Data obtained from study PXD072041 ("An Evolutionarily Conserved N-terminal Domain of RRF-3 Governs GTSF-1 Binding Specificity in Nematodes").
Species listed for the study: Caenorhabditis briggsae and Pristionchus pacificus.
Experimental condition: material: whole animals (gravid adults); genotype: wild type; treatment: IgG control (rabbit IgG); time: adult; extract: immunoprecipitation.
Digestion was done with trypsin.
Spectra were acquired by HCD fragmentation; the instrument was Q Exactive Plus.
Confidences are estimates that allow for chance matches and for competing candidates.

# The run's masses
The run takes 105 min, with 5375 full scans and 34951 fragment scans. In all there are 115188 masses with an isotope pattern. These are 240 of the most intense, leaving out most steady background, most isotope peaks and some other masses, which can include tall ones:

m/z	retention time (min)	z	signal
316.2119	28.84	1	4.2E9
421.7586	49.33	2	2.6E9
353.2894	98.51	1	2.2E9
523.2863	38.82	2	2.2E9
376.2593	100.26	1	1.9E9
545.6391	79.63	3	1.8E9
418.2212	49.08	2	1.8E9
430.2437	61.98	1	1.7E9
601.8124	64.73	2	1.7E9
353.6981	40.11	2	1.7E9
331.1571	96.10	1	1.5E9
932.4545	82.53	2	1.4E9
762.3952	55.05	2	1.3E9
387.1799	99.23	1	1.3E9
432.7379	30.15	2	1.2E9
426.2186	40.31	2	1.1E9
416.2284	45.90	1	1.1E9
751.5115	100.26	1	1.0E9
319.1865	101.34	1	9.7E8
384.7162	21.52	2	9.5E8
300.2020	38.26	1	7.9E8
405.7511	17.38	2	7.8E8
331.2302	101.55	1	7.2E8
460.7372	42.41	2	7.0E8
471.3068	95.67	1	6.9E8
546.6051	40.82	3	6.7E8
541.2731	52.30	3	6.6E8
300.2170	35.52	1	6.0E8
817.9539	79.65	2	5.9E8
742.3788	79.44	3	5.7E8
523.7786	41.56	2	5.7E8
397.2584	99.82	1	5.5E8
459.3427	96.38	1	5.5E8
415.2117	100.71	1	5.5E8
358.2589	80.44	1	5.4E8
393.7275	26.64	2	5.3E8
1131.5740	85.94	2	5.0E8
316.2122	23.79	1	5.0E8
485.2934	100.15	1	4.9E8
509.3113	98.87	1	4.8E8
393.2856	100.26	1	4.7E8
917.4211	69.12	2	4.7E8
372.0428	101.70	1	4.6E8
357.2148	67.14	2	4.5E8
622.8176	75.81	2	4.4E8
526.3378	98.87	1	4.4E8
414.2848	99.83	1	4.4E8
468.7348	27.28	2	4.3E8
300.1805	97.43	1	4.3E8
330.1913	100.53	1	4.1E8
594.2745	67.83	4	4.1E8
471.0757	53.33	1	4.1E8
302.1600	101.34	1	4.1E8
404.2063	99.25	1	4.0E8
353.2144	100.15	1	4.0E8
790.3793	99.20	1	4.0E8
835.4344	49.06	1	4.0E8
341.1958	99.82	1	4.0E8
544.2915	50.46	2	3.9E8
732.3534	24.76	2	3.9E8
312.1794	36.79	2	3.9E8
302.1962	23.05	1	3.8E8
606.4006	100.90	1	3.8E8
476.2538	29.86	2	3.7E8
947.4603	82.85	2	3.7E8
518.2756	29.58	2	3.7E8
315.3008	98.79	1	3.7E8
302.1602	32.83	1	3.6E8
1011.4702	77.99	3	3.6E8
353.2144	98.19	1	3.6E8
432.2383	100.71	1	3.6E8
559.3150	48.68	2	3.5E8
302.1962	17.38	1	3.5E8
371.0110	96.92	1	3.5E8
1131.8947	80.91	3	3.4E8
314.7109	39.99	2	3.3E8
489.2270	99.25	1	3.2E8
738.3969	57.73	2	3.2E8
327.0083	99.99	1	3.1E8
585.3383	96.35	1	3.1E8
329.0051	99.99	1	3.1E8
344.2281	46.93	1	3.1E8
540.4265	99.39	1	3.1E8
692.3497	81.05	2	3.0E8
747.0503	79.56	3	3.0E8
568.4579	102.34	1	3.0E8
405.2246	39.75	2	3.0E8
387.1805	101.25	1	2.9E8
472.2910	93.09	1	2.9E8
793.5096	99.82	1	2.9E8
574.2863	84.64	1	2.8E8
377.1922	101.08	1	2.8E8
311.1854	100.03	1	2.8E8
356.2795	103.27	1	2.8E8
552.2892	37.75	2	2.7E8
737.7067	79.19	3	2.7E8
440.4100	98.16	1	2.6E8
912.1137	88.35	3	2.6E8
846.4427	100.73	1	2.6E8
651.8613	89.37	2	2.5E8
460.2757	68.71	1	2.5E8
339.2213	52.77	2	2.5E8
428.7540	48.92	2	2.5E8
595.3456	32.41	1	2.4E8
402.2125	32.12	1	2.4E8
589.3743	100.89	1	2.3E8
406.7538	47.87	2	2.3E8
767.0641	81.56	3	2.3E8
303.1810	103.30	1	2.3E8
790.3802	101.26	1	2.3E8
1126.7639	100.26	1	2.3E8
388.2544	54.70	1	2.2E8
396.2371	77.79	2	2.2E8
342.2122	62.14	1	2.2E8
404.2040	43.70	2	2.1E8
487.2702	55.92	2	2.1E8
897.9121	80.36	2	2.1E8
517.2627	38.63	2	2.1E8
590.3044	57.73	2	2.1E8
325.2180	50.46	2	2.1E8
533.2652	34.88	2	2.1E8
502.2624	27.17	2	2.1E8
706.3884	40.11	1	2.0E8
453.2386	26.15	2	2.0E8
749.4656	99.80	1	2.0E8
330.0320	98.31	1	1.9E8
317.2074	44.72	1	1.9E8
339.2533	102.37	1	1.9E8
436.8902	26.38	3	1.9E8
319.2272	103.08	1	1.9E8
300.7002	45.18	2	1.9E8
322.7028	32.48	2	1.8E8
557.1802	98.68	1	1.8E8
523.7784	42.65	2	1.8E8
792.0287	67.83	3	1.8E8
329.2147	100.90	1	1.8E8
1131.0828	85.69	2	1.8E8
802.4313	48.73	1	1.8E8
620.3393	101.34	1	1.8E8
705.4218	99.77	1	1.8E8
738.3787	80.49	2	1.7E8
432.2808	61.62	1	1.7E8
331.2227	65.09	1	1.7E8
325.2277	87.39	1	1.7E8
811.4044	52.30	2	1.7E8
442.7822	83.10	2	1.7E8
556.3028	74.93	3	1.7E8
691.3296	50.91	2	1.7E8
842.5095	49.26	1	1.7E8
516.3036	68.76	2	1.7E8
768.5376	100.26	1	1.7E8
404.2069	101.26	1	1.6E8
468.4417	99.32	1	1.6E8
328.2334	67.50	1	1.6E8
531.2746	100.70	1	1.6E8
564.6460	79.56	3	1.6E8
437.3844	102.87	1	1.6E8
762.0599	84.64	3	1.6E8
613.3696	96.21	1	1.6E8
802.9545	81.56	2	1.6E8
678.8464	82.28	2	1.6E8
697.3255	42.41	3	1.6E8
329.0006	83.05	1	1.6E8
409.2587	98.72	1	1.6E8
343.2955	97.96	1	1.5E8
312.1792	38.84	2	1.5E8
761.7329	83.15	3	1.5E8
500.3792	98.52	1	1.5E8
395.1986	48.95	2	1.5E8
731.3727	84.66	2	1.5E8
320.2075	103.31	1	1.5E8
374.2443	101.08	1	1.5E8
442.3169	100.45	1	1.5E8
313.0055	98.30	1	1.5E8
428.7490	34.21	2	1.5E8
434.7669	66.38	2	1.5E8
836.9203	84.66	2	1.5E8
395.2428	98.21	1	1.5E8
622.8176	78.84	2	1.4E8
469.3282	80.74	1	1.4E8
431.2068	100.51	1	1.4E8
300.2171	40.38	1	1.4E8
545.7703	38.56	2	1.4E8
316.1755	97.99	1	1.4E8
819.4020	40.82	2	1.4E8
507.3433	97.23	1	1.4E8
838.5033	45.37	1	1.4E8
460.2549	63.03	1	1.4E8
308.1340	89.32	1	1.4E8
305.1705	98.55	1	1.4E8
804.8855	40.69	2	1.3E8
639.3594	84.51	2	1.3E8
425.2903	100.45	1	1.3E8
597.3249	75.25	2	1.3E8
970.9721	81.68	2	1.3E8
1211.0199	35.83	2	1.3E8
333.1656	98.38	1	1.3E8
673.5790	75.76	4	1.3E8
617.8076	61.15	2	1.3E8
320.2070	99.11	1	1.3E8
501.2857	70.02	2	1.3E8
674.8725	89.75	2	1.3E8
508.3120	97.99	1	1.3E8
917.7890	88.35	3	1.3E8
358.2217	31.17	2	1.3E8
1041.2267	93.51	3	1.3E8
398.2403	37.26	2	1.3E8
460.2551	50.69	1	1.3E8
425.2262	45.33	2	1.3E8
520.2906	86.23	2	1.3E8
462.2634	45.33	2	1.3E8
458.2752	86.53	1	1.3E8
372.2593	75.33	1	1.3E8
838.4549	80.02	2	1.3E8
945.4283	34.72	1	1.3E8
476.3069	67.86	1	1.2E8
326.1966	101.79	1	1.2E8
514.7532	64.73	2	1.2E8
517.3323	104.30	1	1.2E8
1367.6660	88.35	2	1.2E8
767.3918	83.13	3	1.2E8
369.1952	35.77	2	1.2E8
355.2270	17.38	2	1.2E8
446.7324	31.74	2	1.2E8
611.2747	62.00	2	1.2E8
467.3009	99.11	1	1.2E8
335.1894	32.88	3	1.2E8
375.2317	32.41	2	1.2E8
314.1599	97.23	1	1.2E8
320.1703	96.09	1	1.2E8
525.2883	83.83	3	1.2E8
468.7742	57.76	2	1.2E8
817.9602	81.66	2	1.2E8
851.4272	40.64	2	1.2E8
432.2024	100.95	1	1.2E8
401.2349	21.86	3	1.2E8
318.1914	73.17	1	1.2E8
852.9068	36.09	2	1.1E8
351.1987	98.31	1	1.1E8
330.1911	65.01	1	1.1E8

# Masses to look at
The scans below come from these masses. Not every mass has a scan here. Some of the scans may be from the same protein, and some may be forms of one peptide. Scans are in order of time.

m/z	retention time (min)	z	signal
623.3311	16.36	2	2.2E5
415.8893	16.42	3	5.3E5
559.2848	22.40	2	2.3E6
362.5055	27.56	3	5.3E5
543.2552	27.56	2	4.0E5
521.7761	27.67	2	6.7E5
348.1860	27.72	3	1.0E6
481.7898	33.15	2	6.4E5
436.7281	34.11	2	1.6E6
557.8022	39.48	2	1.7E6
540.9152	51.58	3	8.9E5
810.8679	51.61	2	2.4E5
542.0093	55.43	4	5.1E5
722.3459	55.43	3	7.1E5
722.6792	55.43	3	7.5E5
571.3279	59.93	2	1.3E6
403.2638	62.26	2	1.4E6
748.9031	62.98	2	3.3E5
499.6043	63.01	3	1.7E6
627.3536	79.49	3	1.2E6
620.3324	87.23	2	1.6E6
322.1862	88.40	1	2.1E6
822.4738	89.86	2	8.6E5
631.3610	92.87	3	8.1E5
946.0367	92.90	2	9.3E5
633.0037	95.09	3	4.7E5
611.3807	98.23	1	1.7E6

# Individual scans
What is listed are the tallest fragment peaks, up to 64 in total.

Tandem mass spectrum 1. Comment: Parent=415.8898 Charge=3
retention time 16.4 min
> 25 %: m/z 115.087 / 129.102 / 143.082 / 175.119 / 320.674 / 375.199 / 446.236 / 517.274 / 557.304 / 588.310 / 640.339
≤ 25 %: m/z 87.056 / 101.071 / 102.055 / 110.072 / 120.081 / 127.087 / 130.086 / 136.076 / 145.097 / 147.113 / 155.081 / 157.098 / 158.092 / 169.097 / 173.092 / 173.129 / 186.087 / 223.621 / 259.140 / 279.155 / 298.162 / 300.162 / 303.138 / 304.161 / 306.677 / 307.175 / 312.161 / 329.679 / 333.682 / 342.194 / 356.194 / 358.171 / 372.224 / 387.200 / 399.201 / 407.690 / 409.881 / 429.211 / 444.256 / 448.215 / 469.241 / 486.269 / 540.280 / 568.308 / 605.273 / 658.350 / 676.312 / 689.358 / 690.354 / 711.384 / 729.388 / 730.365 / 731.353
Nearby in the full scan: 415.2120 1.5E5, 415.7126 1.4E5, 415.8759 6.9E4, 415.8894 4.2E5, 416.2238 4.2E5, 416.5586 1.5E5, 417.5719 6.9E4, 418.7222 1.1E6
Likeliest peptide: KTAANATAAAAER (0.99)
From: Coatomer subunit gamma (WBGene00098418, A0A8R1Y8L6, Pristionchus pacificus)
Peak labels: 87.056 = N immonium, 102.055 = E immonium, 115.087 = int. AA-CO, 143.082 = int. AA, 145.097 = int. TA-CO, 155.081 = int. TA-H2O, 158.092 = y(1)-NH3, 173.092 = int. TA, 175.119 = y(1), 186.087 = int. AN, 223.621 = y(4)++, 259.140 = y(5)++, 279.155 = b(6)++, 304.161 = y(2), 320.674 = b(7)-H2O++, 329.679 = b(7)++, 356.194 = b(8)-H2O++, 358.171 = y(3)-NH3, 372.224 = b(4), 375.199 = y(3), 429.211 = y(4)-NH3, 446.236 = y(4), 469.241 = b(5)-NH3, 486.269 = b(5), 517.274 = y(5), 540.280 = b(6)-NH3, 557.304 = b(6), 588.310 = y(6), 640.339 = b(7)-H2O, 658.350 = b(7), 689.358 = y(7), 711.384 = b(8)-H2O, 729.388 = b(8)

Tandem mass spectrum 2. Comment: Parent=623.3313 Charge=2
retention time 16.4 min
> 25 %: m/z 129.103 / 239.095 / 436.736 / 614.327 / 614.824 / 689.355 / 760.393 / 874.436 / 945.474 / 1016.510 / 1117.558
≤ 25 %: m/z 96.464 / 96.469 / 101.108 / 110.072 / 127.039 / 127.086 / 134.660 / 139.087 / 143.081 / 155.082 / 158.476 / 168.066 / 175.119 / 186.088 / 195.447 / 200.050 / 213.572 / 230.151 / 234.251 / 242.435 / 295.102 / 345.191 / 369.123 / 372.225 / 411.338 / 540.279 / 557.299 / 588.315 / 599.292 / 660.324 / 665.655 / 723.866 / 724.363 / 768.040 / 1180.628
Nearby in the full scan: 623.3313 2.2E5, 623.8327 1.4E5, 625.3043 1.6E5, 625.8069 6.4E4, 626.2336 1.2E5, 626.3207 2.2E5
The same neutral mass as scan 1, at another charge and at about the same time. Recurring here: scan 1's b(4), b(6), y(1), y(6) and y(7).
Likeliest peptide: KTAANATAAAAER (0.99)
From: Coatomer subunit gamma (WBGene00098418, A0A8R1Y8L6, Pristionchus pacificus)
Peak labels: 101.108 = a(1), 143.081 = int. AA, 175.119 = y(1), 186.088 = int. AN, 230.151 = b(2), 372.225 = b(4), 540.279 = b(6)-NH3, 557.299 = b(6), 588.315 = y(6), 614.327 = prec-H2O++, 614.824 = prec-NH3++, 689.355 = y(7), 760.393 = y(8), 874.436 = y(9), 945.474 = y(10), 1016.510 = y(11), 1117.558 = y(12)

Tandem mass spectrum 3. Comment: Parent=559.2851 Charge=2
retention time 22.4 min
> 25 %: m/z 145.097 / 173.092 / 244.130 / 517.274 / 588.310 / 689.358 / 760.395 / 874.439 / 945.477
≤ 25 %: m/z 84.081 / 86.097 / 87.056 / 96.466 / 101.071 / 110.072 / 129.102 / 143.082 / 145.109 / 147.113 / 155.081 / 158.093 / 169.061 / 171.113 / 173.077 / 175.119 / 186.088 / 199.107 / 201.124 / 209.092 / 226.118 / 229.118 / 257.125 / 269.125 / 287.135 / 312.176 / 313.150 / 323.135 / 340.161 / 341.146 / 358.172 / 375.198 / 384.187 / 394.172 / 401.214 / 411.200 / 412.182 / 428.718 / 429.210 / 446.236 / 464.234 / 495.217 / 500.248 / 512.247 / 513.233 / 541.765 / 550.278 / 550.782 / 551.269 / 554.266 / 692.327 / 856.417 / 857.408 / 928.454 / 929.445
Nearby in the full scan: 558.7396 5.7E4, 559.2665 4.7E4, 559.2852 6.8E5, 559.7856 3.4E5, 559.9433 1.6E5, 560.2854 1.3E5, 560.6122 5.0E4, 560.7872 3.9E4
Against scan 1, this peptide measures about 128.09 Da lighter. Recurring here: that scan's y(1), y(3), y(4), y(5), y(6) and y(7). Moved by the same mass: that scan's b(4) to 244.130 (b(3) here), b(5) to 358.172 (b(4) here), b(6) to 429.210 (b(5) here).
Likeliest peptide: TAANATAAAAER (0.99)
From: Coatomer subunit gamma (WBGene00098418, A0A8R1Y8L6, Pristionchus pacificus)
Peak labels: 87.056 = N immonium, 143.082 = int. AA, 145.097 = a(2), 155.081 = b(2)-H2O, 158.093 = y(1)-NH3, 173.092 = b(2), 175.119 = y(1), 186.088 = int. AN, 226.118 = b(3)-H2O, 244.130 = b(3), 257.125 = int. AAN, 287.135 = y(2)-NH3, 340.161 = b(4)-H2O, 341.146 = b(4)-NH3, 358.172 = b(4), 375.198 = y(3), 401.214 = a(5), 411.200 = b(5)-H2O, 412.182 = b(5)-NH3, 428.718 = y(9)-H2O++, 429.210 = b(5), 446.236 = y(4), 464.234 = y(10)-H2O++, 500.248 = y(5)-NH3, 512.247 = b(6)-H2O, 513.233 = b(6)-NH3, 517.274 = y(5), 550.278 = prec-H2O++, 550.782 = prec-H2O++ iso1, 588.310 = y(6), 689.358 = y(7), 760.395 = y(8), 857.408 = y(9)-NH3, 874.439 = y(9), 928.454 = y(10)-NH3, 945.477 = y(10)

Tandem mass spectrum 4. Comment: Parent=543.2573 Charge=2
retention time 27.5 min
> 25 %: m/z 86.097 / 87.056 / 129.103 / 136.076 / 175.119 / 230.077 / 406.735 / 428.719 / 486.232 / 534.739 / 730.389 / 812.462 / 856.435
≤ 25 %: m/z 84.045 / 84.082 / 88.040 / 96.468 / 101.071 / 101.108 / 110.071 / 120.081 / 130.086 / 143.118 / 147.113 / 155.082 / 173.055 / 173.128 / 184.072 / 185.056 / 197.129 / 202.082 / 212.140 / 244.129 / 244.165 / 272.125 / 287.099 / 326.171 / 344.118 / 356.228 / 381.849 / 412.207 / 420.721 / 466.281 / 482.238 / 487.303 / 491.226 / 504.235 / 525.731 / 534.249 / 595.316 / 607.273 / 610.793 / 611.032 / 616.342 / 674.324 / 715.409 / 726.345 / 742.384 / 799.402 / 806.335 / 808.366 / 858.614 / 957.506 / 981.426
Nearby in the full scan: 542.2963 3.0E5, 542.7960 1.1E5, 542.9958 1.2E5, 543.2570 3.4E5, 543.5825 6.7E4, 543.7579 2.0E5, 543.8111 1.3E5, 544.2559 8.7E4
Likeliest peptide: NDGGFEYKR (0.99)
From: Coatomer subunit gamma (WBGene00098418, A0A8R1Y8L6, Pristionchus pacificus)
Peak labels: 84.045 = E-H2O immonium, 84.082 = K-NH3 immonium, 87.056 = a(1), 88.040 = D immonium, 101.108 = K immonium, 120.081 = F immonium, 136.076 = Y immonium, 173.055 = int. DG, 175.119 = y(1), 202.082 = a(2), 230.077 = b(2), 287.099 = b(3), 344.118 = b(4), 428.719 = y(7)++, 466.281 = y(3), 486.232 = y(8)++, 534.249 = prec-H2O++, 534.739 = prec-NH3++, 595.316 = y(4), 742.384 = y(5), 799.402 = y(6), 856.435 = y(7)

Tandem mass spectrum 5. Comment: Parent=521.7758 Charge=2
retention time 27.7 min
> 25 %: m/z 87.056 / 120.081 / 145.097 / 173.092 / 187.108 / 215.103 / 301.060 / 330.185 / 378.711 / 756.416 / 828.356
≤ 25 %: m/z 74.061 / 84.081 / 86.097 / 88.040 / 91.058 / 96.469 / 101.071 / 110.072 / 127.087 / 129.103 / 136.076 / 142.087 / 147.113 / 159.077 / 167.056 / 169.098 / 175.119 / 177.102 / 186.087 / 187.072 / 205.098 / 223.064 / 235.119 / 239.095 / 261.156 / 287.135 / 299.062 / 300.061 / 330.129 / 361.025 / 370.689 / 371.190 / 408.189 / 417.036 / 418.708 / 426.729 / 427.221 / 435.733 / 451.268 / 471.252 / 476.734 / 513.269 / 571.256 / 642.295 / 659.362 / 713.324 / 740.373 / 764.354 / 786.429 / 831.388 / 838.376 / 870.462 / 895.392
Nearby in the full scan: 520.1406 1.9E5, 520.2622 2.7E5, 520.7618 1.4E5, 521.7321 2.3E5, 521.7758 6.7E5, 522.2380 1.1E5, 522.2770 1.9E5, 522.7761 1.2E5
Likeliest peptide: TANPHAYIR (0.99)
From: Coatomer subunit gamma (WBGene00098418, A0A8R1Y8L6, Pristionchus pacificus)
Peak labels: 74.061 = a(1), 86.097 = L/I immonium, 87.056 = N immonium, 110.072 = H immonium, 136.076 = Y immonium, 145.097 = a(2), 173.092 = b(2), 175.119 = y(1), 287.135 = b(3), 330.185 = y(5)++, 378.711 = y(6)++, 427.221 = y(7)-NH3++, 435.733 = y(7)++, 451.268 = y(3), 471.252 = y(8)++, 659.362 = y(5), 756.416 = y(6), 870.462 = y(7)
Probably co-isolated: DVDAAYM[Oxidation]NK (2+), giving 147.113 = y(1), 215.103 = b(2), 261.156 = y(2), 330.129 = b(3), 408.189 = y(3), 571.256 = y(4), 642.295 = y(5), 713.324 = y(6), 828.356 = y(7)

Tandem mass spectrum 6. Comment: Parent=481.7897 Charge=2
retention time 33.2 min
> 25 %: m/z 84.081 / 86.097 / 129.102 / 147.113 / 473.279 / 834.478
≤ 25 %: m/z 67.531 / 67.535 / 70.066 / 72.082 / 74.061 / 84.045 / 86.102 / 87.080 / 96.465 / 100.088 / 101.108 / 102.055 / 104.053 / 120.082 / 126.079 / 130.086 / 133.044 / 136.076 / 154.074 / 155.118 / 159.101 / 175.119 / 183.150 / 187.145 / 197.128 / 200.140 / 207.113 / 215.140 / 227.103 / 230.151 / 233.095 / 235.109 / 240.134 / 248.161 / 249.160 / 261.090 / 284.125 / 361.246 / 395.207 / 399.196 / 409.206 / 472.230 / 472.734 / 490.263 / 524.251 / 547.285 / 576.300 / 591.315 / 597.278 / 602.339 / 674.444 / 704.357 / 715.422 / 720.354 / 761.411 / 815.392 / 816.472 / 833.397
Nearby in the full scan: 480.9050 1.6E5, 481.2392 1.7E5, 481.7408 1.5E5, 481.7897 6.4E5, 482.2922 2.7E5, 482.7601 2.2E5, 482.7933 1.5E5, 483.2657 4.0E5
Likeliest peptide: KC[Carbamidomethyl]SIILTK (0.98)
From: Coatomer subunit gamma (WBGene00098418, A0A8R1Y8L6, Pristionchus pacificus)
Peak labels: 74.061 = T immonium, 84.081 = K-NH3 immonium, 86.097 = L/I immonium, 101.108 = a(1), 129.102 = y(1)-H2O, 130.086 = y(1)-NH3, 133.044 = C(cam) immonium, 147.113 = y(1), 230.151 = y(2)-H2O, 248.161 = y(2), 361.246 = y(3), 472.230 = b(4)-NH3, 473.279 = prec-NH3++, 602.339 = b(5), 674.444 = y(6), 715.422 = b(6), 816.472 = b(7), 834.478 = y(7)

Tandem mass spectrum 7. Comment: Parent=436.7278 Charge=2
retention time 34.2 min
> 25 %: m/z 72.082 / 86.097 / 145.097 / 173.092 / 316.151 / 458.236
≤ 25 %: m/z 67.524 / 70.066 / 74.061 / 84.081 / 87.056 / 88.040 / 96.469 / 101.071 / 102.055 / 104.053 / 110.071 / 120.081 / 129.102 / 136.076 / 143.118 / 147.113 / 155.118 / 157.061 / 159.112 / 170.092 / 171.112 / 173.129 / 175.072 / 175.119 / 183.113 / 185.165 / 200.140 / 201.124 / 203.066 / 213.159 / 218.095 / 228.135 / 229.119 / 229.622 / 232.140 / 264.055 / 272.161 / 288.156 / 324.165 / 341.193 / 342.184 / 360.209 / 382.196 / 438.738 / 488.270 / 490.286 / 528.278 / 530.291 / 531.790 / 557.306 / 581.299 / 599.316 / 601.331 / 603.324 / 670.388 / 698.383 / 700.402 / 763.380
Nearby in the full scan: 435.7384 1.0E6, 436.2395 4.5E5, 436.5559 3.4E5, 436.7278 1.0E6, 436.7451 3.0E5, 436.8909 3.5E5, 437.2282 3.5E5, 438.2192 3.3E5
Likeliest peptide: SDIVPEGR (0.95)
From: Coatomer subunit gamma (WBGene00098418, A0A8R1Y8L6, Pristionchus pacificus)
Peak labels: 70.066 = P immonium, 72.082 = V immonium, 86.097 = L/I immonium, 88.040 = D immonium, 102.055 = E immonium, 175.072 = a(2), 175.119 = y(1), 185.165 = int. IV-CO, 201.124 = int. DI-CO, 203.066 = b(2), 213.159 = int. IV, 229.119 = int. DI, 229.622 = y(4)++, 232.140 = y(2), 288.156 = a(3), 316.151 = b(3), 458.236 = y(4), 557.306 = y(5), 670.388 = y(6)

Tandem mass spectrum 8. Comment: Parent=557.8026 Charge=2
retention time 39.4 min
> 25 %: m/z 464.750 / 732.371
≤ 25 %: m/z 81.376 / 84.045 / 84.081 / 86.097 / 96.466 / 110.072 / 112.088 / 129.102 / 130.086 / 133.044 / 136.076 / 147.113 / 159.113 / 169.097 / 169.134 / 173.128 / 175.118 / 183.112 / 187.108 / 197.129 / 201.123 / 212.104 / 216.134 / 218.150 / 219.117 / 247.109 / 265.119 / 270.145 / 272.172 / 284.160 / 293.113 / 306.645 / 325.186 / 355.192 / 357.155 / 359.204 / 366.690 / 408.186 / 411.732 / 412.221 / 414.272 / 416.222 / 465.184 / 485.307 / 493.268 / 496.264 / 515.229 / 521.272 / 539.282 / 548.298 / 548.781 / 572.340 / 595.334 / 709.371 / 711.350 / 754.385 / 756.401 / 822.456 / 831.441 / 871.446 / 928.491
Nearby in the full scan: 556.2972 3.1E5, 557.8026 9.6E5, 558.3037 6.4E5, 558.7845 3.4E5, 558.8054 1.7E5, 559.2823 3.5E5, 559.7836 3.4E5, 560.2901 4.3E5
Likeliest peptide: SVPVC[Carbamidomethyl]SAPVAK (0.99)
From: Coatomer subunit gamma (WBGene00098418, A0A8R1Y8L6, Pristionchus pacificus)
Peak labels: 84.081 = K-NH3 immonium, 129.102 = y(1)-H2O, 130.086 = y(1)-NH3, 133.044 = C(cam) immonium, 147.113 = y(1), 159.113 = a(2), 169.097 = b(2)-H2O, 169.134 = int. VP-CO, 187.108 = b(2), 197.129 = int. VP, 201.123 = y(2)-NH3, 218.150 = y(2), 284.160 = b(3), 366.690 = y(7)++, 414.272 = y(4), 416.222 = y(8)++, 464.750 = y(9)++, 485.307 = y(5), 515.229 = int. PVC[Carbamidomethyl]SA, 572.340 = y(6), 732.371 = y(7), 831.441 = y(8), 928.491 = y(9)

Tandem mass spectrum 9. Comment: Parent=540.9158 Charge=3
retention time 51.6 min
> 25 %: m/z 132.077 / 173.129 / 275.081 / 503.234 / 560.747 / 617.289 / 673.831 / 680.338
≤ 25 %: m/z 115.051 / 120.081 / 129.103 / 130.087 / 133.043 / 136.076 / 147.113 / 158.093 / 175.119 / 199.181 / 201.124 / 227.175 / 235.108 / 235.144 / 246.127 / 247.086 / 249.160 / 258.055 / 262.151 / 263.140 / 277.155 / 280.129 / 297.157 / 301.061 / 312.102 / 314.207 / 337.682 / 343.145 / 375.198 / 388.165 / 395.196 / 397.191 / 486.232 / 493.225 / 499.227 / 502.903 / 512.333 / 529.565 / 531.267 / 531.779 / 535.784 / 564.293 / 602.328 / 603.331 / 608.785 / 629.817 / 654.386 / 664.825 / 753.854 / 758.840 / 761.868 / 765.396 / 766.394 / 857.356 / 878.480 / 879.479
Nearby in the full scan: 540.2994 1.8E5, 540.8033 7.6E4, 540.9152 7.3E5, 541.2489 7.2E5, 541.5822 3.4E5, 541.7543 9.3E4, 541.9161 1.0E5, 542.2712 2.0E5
Likeliest peptide: NC[Carbamidomethyl]LLDSEDEVRDR (0.99)
From: Coatomer subunit gamma (WBGene00098418, A0A8R1Y8L6, Pristionchus pacificus)
Peak labels: 133.043 = C(cam) immonium, 158.093 = y(1)-NH3, 175.119 = y(1), 199.181 = int. LL-CO, 227.175 = int. LL, 247.086 = a(2), 258.055 = b(2)-NH3, 275.081 = b(2), 337.682 = y(5)++, 388.165 = b(3), 395.196 = y(6)++, 502.903 = y(12)+++, 503.234 = y(8)++, 560.747 = y(9)++, 617.289 = y(10)++, 664.825 = y(11)-H2O++, 673.831 = y(11)++, 753.854 = y(12)++

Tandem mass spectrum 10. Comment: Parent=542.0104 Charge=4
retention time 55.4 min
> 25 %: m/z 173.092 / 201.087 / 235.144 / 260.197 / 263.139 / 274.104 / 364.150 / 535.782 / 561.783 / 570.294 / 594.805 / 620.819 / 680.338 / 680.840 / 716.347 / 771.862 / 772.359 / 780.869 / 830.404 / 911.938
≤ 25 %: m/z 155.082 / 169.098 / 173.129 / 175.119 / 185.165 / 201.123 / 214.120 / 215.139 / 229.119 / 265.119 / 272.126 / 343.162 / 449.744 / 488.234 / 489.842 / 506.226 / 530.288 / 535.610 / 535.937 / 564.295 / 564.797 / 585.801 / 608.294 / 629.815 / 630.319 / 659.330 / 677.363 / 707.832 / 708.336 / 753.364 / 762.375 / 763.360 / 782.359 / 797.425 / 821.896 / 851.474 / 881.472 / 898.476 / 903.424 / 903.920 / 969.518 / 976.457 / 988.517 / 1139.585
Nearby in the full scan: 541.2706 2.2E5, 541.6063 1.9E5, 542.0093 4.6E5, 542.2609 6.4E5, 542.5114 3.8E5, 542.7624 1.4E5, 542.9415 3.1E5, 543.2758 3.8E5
Likeliest peptide: AAAEYVENEEAHSNKFDLK (0.99)
From: Coatomer subunit gamma (WBGene00098418, A0A8R1Y8L6, Pristionchus pacificus)
Peak labels: 214.120 = b(3), 260.197 = y(2), 272.126 = int. AAE, 343.162 = b(4), 364.150 = int. AEY, 506.226 = b(5), 530.288 = y(9)++, 585.801 = y(10)-H2O++, 594.805 = y(10)++, 608.294 = y(15)+++, 659.330 = y(11)++, 707.832 = y(12)-NH3++, 708.336 = y(12)-NH3++ iso1, 716.347 = y(12)++, 771.862 = y(13)-H2O++, 772.359 = y(13)-NH3++, 780.869 = y(13)++, 821.896 = y(14)-NH3++, 830.404 = y(14)++, 851.474 = y(7), 903.424 = y(15)-NH3++, 903.920 = y(15)-NH3++ iso1, 911.938 = y(15)++, 976.457 = y(16)++, 988.517 = y(8)

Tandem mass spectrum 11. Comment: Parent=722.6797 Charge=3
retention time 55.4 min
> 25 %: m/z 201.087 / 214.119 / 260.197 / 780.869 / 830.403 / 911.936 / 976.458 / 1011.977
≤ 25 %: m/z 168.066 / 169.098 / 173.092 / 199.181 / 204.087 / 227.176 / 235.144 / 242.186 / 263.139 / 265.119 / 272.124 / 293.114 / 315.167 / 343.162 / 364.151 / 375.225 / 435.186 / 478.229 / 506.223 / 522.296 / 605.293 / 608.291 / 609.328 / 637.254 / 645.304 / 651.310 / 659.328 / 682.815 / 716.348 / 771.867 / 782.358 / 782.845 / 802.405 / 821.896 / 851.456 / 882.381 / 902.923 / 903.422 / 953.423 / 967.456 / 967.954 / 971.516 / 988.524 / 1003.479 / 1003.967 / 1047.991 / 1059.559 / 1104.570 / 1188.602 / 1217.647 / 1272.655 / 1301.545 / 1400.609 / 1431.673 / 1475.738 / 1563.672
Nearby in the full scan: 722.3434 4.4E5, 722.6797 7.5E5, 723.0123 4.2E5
Likeliest peptide: AAAEYVENEEAHSNKFDLK as its M+1 isotope (0.99)
From: Coatomer subunit gamma (WBGene00098418, A0A8R1Y8L6, Pristionchus pacificus)
Peak labels: 173.092 = int. AE-CO, 201.087 = int. AE, 214.119 = b(3), 235.144 = int. YV-CO, 242.186 = y(2)-H2O, 260.197 = y(2), 263.139 = int. YV, 265.119 = int. EY-CO, 272.124 = int. AAE, 293.114 = int. EY, 315.167 = a(4), 343.162 = b(4), 364.151 = int. AEY, 375.225 = y(3), 435.186 = int. AAEY, 478.229 = a(5), 506.223 = b(5), 522.296 = y(4), 605.293 = b(6), 651.310 = y(16)+++, 659.328 = y(11)++, 716.348 = y(12)++, 771.867 = y(13)-H2O++, 780.869 = y(13)++, 821.896 = y(14)-NH3++, 830.403 = y(14)++, 851.456 = y(7), 902.923 = y(15)-H2O++, 903.422 = y(15)-NH3++, 911.936 = y(15)++, 953.423 = b(17)++, 967.456 = y(16)-H2O++, 967.954 = y(16)-H2O++ iso1, 976.458 = y(16)++, 988.524 = y(8), 1011.977 = y(17)++, 1059.559 = y(9), 1188.602 = y(10)

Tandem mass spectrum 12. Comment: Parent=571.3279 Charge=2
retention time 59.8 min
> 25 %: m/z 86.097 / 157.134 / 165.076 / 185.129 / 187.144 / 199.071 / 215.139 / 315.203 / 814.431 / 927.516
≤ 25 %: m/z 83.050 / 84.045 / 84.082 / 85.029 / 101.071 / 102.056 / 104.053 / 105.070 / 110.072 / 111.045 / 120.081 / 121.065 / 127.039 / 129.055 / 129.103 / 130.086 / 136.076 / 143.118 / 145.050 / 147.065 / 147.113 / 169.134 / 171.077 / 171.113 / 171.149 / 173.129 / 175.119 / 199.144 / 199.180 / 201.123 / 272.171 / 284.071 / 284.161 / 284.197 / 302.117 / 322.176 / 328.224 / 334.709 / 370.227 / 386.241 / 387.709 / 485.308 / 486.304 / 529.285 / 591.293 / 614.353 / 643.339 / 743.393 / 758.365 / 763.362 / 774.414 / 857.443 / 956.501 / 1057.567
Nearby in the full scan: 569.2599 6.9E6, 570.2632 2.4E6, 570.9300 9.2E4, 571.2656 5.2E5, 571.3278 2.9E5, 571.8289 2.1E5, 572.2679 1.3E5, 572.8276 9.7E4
Likeliest peptide: TLLAEEVAPAK (0.99)
From: Coatomer subunit gamma (WBGene00098418, A0A8R1Y8L6, Pristionchus pacificus)
Peak labels: 84.045 = E-H2O immonium, 84.082 = K-NH3 immonium, 86.097 = L/I immonium, 102.056 = E immonium, 129.103 = y(1)-H2O, 130.086 = y(1)-NH3, 143.118 = int. VA-CO, 147.113 = y(1), 157.134 = int. LA-CO, 171.113 = int. VA, 185.129 = int. LA, 187.144 = a(2), 201.123 = y(2)-NH3, 215.139 = b(2), 315.203 = y(3), 328.224 = b(3), 386.241 = y(4), 485.308 = y(5), 614.353 = y(6), 743.393 = y(7), 814.431 = y(8), 927.516 = y(9)

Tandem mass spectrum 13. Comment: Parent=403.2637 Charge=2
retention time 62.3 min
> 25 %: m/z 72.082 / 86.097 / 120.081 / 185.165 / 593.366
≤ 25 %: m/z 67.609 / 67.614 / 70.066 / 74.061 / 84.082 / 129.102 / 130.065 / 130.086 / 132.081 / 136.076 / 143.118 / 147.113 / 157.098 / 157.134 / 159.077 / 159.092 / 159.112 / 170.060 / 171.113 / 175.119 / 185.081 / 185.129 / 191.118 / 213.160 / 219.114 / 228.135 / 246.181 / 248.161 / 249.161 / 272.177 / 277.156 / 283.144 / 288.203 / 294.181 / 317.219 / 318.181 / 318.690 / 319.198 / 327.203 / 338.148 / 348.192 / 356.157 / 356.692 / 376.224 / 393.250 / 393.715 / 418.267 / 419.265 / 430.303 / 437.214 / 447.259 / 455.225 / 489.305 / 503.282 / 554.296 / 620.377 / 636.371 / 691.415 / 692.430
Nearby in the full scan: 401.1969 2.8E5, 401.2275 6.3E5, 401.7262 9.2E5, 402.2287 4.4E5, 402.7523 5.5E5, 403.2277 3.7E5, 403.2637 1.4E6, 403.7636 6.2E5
Likeliest peptide: LVYLAVK (0.99)
From: Coatomer subunit gamma (WBGene00098418, A0A8R1Y8L6, Pristionchus pacificus)
Peak labels: 72.082 = V immonium, 84.082 = K-NH3 immonium, 86.097 = L/I immonium, 129.102 = y(1)-H2O, 130.086 = y(1)-NH3, 136.076 = Y immonium, 143.118 = int. AV-CO, 147.113 = y(1), 157.134 = int. LA-CO, 171.113 = int. AV, 185.129 = int. LA, 185.165 = a(2), 213.160 = b(2), 246.181 = y(2), 249.161 = int. YL-CO, 277.156 = int. YL, 317.219 = y(3), 348.192 = int. YLA, 376.224 = b(3), 430.303 = y(4), 447.259 = int. VYLA, 489.305 = b(4), 593.366 = y(5), 692.430 = y(6)

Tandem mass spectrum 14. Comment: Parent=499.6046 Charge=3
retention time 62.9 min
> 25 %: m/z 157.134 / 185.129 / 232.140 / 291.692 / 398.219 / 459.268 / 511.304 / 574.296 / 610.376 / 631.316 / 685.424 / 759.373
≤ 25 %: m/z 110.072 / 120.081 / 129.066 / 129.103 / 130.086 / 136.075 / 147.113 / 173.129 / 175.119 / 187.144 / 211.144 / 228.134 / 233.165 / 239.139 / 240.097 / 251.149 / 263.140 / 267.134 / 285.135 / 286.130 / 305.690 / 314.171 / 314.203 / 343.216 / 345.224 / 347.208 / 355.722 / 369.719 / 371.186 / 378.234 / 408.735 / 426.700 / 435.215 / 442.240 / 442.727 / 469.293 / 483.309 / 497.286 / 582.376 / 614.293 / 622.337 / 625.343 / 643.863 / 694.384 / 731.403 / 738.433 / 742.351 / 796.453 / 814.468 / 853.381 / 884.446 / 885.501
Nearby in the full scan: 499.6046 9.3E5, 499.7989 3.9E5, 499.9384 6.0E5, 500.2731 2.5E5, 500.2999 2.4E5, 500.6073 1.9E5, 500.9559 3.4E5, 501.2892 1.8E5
Likeliest peptide: LFHLVQQGDNIGR (0.99)
From: Coatomer subunit gamma (WBGene00098418, A0A8R1Y8L6, Pristionchus pacificus)
Peak labels: 110.072 = H immonium, 120.081 = F immonium, 175.119 = y(1), 228.134 = int. VQ, 232.140 = y(2), 233.165 = a(2), 251.149 = int. HL, 285.135 = int. FH, 305.690 = b(5)++, 345.224 = y(3), 369.719 = b(6)++, 371.186 = y(7)-H2O++, 398.219 = b(3), 435.215 = y(8)-H2O++, 442.240 = y(4)-NH3, 459.268 = y(4), 483.309 = a(4), 497.286 = int. FHLV, 511.304 = b(4), 574.296 = y(5), 582.376 = a(5), 610.376 = b(5), 614.293 = y(6)-NH3, 631.316 = y(6), 738.433 = b(6), 742.351 = y(7)-NH3, 759.373 = y(7)

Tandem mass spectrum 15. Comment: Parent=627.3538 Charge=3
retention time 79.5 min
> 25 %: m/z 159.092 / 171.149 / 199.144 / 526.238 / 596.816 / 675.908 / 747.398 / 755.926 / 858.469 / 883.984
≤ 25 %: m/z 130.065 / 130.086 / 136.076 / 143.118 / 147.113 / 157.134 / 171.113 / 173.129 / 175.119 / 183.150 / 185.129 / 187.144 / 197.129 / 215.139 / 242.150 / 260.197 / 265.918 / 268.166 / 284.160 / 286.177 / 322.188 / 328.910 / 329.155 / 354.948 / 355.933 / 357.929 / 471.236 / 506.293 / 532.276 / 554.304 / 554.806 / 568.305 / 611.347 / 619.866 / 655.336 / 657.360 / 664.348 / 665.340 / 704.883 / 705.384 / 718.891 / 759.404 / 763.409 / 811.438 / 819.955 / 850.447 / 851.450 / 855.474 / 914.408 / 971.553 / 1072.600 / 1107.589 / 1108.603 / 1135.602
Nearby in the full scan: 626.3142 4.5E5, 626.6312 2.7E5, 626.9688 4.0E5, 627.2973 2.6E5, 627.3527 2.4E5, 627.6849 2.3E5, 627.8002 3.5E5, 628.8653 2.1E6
Likeliest peptide: IGAQC[Carbamidomethyl]PQLRPSIEGLLK (0.95)
From: Coatomer subunit gamma (WBGene00098418, A0A8R1Y8L6, Pristionchus pacificus)
Peak labels: 130.086 = y(1)-NH3, 143.118 = a(2), 147.113 = y(1), 171.113 = b(2), 187.144 = y(3)++, 242.150 = b(3), 260.197 = y(2), 675.908 = y(12)++, 755.926 = y(13)++, 811.438 = y(14)-NH3++, 819.955 = y(14)++, 855.474 = y(15)++, 858.469 = b(16)-H2O++, 883.984 = y(16)++

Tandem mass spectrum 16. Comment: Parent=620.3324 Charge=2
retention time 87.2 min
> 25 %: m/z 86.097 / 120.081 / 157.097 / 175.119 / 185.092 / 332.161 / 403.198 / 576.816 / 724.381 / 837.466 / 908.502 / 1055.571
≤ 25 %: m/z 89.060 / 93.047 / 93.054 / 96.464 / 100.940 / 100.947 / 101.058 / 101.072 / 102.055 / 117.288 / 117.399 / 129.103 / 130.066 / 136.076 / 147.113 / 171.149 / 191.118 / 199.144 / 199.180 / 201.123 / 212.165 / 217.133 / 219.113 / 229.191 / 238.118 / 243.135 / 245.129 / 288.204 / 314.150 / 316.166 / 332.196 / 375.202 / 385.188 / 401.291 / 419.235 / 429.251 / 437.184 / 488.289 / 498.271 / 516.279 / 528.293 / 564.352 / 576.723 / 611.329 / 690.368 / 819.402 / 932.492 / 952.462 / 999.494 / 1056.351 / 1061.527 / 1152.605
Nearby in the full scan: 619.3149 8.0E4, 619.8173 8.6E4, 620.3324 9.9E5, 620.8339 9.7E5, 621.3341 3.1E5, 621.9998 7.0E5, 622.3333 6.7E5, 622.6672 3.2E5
Likeliest peptide: SPFALC[Carbamidomethyl]YLIR (0.99)
From: Coatomer subunit gamma (WBGene00098418, A0A8R1Y8L6, Pristionchus pacificus)
Peak labels: 86.097 = L/I immonium, 120.081 = F immonium, 136.076 = Y immonium, 157.097 = a(2), 175.119 = y(1), 185.092 = b(2), 191.118 = int. FA-CO, 217.133 = int. PF-CO, 219.113 = int. FA, 245.129 = int. PF, 288.204 = y(2), 314.150 = b(3)-H2O, 316.166 = int. PFA, 332.161 = b(3), 332.196 = int. FAL, 375.202 = a(4), 385.188 = b(4)-H2O, 401.291 = y(3), 403.198 = b(4), 419.235 = y(6)++, 429.251 = int. PFAL, 437.184 = int. LC[Carbamidomethyl]Y, 488.289 = a(5), 498.271 = b(5)-H2O, 516.279 = b(5), 528.293 = y(8)++, 564.352 = y(4), 576.816 = y(9)++, 611.329 = prec-H2O++, 724.381 = y(5), 837.466 = y(6), 908.502 = y(7), 952.462 = b(8), 1055.571 = y(8)

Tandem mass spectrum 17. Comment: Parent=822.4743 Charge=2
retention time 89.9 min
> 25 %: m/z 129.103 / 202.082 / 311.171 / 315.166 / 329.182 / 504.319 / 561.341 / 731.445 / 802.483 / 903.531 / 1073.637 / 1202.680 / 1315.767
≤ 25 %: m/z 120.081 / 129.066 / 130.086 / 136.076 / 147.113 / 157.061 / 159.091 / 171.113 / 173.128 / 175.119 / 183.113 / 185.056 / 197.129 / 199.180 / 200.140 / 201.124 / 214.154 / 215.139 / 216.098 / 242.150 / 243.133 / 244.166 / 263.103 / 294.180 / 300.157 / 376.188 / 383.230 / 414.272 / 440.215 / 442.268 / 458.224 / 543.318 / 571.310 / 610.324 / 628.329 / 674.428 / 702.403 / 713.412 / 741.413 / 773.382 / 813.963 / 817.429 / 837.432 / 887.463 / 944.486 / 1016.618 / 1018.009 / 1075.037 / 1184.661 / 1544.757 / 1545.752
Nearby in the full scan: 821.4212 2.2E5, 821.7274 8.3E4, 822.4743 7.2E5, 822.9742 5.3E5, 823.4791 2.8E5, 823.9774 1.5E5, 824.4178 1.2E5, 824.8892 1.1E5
Likeliest peptide: LSQIEGLTAGLGPLFK (0.99)
From: Coatomer subunit gamma (WBGene00098418, A0A8R1Y8L6, Pristionchus pacificus)
Peak labels: 120.081 = F immonium, 129.066 = int. AG, 129.103 = y(1)-H2O, 130.086 = y(1)-NH3, 147.113 = y(1), 171.113 = int. GL, 173.128 = a(2), 183.113 = b(2)-H2O, 197.129 = int. LT-H2O, 201.124 = b(2), 214.154 = int. QI-CO, 215.139 = int. LT, 216.098 = int. SQ, 242.150 = int. QI, 243.133 = int. IE, 294.180 = y(2), 300.157 = int. IEG, 311.171 = b(3)-H2O, 329.182 = b(3), 414.272 = a(4), 442.268 = b(4), 458.224 = int. SQIE, 504.319 = y(4), 543.318 = a(5), 561.341 = y(5), 571.310 = b(5), 610.324 = b(6)-H2O, 628.329 = b(6), 674.428 = y(6), 713.412 = y(14)-H2O++, 731.445 = y(7), 741.413 = b(7), 802.483 = y(8), 813.963 = prec-NH3++, 903.531 = y(9), 1016.618 = y(10), 1073.637 = y(11), 1184.661 = y(12)-H2O, 1202.680 = y(12), 1315.767 = y(13)
Probably co-isolated: SNIIFDVKPWDDTIDIAEIEK (3+), giving 202.082 = b(2), 315.166 = b(3), 702.403 = y(6), 817.429 = y(7), 1544.757 = y(13)

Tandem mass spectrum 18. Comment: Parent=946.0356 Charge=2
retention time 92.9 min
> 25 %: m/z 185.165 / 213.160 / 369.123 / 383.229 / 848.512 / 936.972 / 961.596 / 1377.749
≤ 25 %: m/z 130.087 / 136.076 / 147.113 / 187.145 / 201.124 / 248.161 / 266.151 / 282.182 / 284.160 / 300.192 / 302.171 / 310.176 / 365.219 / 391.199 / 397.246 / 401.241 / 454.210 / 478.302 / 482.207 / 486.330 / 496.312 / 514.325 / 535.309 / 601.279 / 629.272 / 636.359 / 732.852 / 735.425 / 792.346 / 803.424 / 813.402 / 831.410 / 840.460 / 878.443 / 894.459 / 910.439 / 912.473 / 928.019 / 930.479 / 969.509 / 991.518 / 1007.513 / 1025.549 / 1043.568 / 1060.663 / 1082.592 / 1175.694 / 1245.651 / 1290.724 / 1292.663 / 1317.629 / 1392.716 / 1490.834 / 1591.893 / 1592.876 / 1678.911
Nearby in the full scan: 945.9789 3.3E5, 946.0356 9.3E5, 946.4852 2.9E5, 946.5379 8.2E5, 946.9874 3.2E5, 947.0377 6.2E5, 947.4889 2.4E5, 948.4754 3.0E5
Likeliest peptide: VLSTISDDVIIVTSSLTK (0.99)
From: Coatomer subunit gamma (WBGene00098418, A0A8R1Y8L6, Pristionchus pacificus)
Peak labels: 130.087 = y(1)-NH3, 147.113 = y(1), 185.165 = a(2), 201.124 = int. LS, 213.160 = b(2), 248.161 = y(2), 282.182 = b(3)-H2O, 284.160 = int. LST-H2O, 300.192 = b(3), 302.171 = int. LST, 383.229 = b(4)-H2O, 401.241 = b(4), 486.330 = a(5), 496.312 = b(5)-H2O, 514.325 = b(5), 535.309 = y(5), 636.359 = y(6), 735.425 = y(7), 813.402 = b(8)-H2O, 831.410 = b(8), 848.512 = y(8), 912.473 = b(9)-H2O, 930.479 = b(9), 961.596 = y(9), 1025.549 = b(10)-H2O, 1043.568 = b(10), 1060.663 = y(10), 1175.694 = y(11), 1290.724 = y(12), 1377.749 = y(13), 1490.834 = y(14), 1591.893 = y(15), 1678.911 = y(16)

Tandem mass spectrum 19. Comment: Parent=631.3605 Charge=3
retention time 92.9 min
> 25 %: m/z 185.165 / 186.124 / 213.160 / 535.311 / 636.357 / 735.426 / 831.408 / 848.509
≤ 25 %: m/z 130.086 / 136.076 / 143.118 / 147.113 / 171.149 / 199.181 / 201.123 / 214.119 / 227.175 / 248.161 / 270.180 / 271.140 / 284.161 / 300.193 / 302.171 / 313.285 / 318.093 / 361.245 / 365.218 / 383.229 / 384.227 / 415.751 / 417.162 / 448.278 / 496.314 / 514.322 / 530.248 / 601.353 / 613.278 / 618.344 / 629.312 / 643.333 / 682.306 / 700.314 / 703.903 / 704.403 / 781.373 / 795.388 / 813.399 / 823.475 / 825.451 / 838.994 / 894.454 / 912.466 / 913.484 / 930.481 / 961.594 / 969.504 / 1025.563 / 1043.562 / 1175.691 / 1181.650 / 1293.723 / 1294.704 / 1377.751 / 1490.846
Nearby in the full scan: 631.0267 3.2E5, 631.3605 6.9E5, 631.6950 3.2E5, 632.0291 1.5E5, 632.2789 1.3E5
Likeliest peptide: VLSTISDDVIIVTSSLTK as its M+1 isotope (0.99)
From: Coatomer subunit gamma (WBGene00098418, A0A8R1Y8L6, Pristionchus pacificus)
Peak labels: 130.086 = y(1)-NH3, 147.113 = y(1), 185.165 = a(2), 199.181 = int. II-CO, 201.123 = int. LS, 213.160 = b(2), 227.175 = int. II, 248.161 = y(2), 284.161 = int. LST-H2O, 300.193 = b(3), 302.171 = int. LST, 318.093 = int. SDD, 361.245 = y(3), 383.229 = b(4)-H2O, 415.751 = y(8)-H2O++, 417.162 = int. SDDV, 448.278 = y(4), 496.314 = b(5)-H2O, 514.322 = b(5), 535.311 = y(5), 601.353 = b(6), 618.344 = y(6)-H2O, 636.357 = y(6), 735.426 = y(7), 813.399 = b(8)-H2O, 831.408 = b(8), 848.509 = y(8), 912.466 = b(9)-H2O, 930.481 = b(9), 961.594 = y(9), 1043.562 = b(10), 1175.691 = y(11), 1377.751 = y(13), 1490.846 = y(14)

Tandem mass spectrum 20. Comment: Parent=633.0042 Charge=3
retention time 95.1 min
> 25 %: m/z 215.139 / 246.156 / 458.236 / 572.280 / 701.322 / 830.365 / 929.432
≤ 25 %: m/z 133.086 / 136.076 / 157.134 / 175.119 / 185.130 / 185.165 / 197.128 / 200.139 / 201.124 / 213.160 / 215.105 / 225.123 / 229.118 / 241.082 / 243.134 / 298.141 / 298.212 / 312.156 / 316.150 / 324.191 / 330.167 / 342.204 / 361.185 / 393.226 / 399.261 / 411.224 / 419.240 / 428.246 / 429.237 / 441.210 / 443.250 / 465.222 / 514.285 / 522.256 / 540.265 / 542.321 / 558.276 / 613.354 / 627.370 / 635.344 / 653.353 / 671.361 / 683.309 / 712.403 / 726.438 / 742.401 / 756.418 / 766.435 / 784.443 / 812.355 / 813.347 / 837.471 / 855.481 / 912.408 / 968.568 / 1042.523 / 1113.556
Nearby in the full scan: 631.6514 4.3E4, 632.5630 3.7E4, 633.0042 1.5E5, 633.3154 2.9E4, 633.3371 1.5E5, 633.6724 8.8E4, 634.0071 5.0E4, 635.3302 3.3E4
Likeliest peptide: EIVDTLIAIVEENPDAR (0.99)
From: Coatomer subunit gamma (WBGene00098418, A0A8R1Y8L6, Pristionchus pacificus)
Peak labels: 157.134 = int. IA-CO, 175.119 = y(1), 185.130 = int. IA, 185.165 = int. IV-CO, 201.124 = int. VE-CO, 213.160 = int. IV, 215.139 = a(2), 225.123 = b(2)-H2O, 229.118 = int. VE, 243.134 = b(2), 246.156 = y(2), 298.141 = int. VDT-H2O, 298.212 = int. LIA, 312.156 = int. DTL-H2O, 316.150 = int. VDT, 324.191 = b(3)-H2O, 330.167 = int. DTL, 342.204 = b(3), 361.185 = y(3), 399.261 = int. TLIA, 429.237 = int. IVDT, 441.210 = y(4)-NH3, 443.250 = int. DTLI, 458.236 = y(4), 465.222 = y(8)++, 540.265 = b(5)-H2O, 558.276 = b(5), 572.280 = y(5), 653.353 = b(6)-H2O, 671.361 = b(6), 683.309 = y(6)-H2O, 701.322 = y(6), 766.435 = b(7)-H2O, 784.443 = b(7), 812.355 = y(7)-H2O, 830.365 = y(7), 837.471 = b(8)-H2O, 855.481 = b(8), 912.408 = y(8)-NH3, 929.432 = y(8), 968.568 = b(9), 1042.523 = y(9), 1113.556 = y(10)

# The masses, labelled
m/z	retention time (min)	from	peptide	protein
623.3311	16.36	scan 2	KTAANATAAAAER	Coatomer subunit gamma (A0A8R1Y8L6)
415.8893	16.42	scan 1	KTAANATAAAAER	Coatomer subunit gamma (A0A8R1Y8L6)
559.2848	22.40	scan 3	TAANATAAAAER	Coatomer subunit gamma (A0A8R1Y8L6)
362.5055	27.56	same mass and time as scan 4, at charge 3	NDGGFEYKR	Coatomer subunit gamma (A0A8R1Y8L6)
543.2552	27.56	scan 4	NDGGFEYKR	Coatomer subunit gamma (A0A8R1Y8L6)
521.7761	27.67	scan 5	TANPHAYIR	Coatomer subunit gamma (A0A8R1Y8L6)
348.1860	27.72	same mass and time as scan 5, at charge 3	TANPHAYIR	Coatomer subunit gamma (A0A8R1Y8L6)
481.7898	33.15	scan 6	KC[Carbamidomethyl]SIILTK	Coatomer subunit gamma (A0A8R1Y8L6)
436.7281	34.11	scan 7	SDIVPEGR	Coatomer subunit gamma (A0A8R1Y8L6)
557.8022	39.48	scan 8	SVPVC[Carbamidomethyl]SAPVAK	Coatomer subunit gamma (A0A8R1Y8L6)
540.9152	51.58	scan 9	NC[Carbamidomethyl]LLDSEDEVRDR	Coatomer subunit gamma (A0A8R1Y8L6)
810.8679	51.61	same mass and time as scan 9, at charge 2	NC[Carbamidomethyl]LLDSEDEVRDR	Coatomer subunit gamma (A0A8R1Y8L6)
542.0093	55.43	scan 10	AAAEYVENEEAHSNKFDLK	Coatomer subunit gamma (A0A8R1Y8L6)
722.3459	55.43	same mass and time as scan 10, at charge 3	AAAEYVENEEAHSNKFDLK	Coatomer subunit gamma (A0A8R1Y8L6)
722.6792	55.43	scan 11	AAAEYVENEEAHSNKFDLK as its M+1 isotope	Coatomer subunit gamma (A0A8R1Y8L6)
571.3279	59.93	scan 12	TLLAEEVAPAK	Coatomer subunit gamma (A0A8R1Y8L6)
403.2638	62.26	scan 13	LVYLAVK	Coatomer subunit gamma (A0A8R1Y8L6)
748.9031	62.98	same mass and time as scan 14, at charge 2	LFHLVQQGDNIGR	Coatomer subunit gamma (A0A8R1Y8L6)
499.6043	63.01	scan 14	LFHLVQQGDNIGR	Coatomer subunit gamma (A0A8R1Y8L6)
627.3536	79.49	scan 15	IGAQC[Carbamidomethyl]PQLRPSIEGLLK	Coatomer subunit gamma (A0A8R1Y8L6)
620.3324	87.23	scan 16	SPFALC[Carbamidomethyl]YLIR	Coatomer subunit gamma (A0A8R1Y8L6)
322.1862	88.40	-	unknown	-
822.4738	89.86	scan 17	LSQIEGLTAGLGPLFK	Coatomer subunit gamma (A0A8R1Y8L6)
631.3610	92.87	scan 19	VLSTISDDVIIVTSSLTK as its M+1 isotope	Coatomer subunit gamma (A0A8R1Y8L6)
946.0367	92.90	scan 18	VLSTISDDVIIVTSSLTK	Coatomer subunit gamma (A0A8R1Y8L6)
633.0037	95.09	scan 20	EIVDTLIAIVEENPDAR	Coatomer subunit gamma (A0A8R1Y8L6)
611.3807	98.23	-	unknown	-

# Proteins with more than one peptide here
- Scans 1, 2, 3, 4, 5, 6, 7, 8, 9, 10, 11, 12, 13, 14, 15, 16, 17, 18, 19 and 20: 17 peptides of Coatomer subunit gamma (WBGene00098418, A0A8R1Y8L6, Pristionchus pacificus). These scans cover residues 58-78, 102-126, 240-249, 421-446, 480-488, 512-541, 574-603, 607-617, 620-648 and 832-839 of its 893 residues.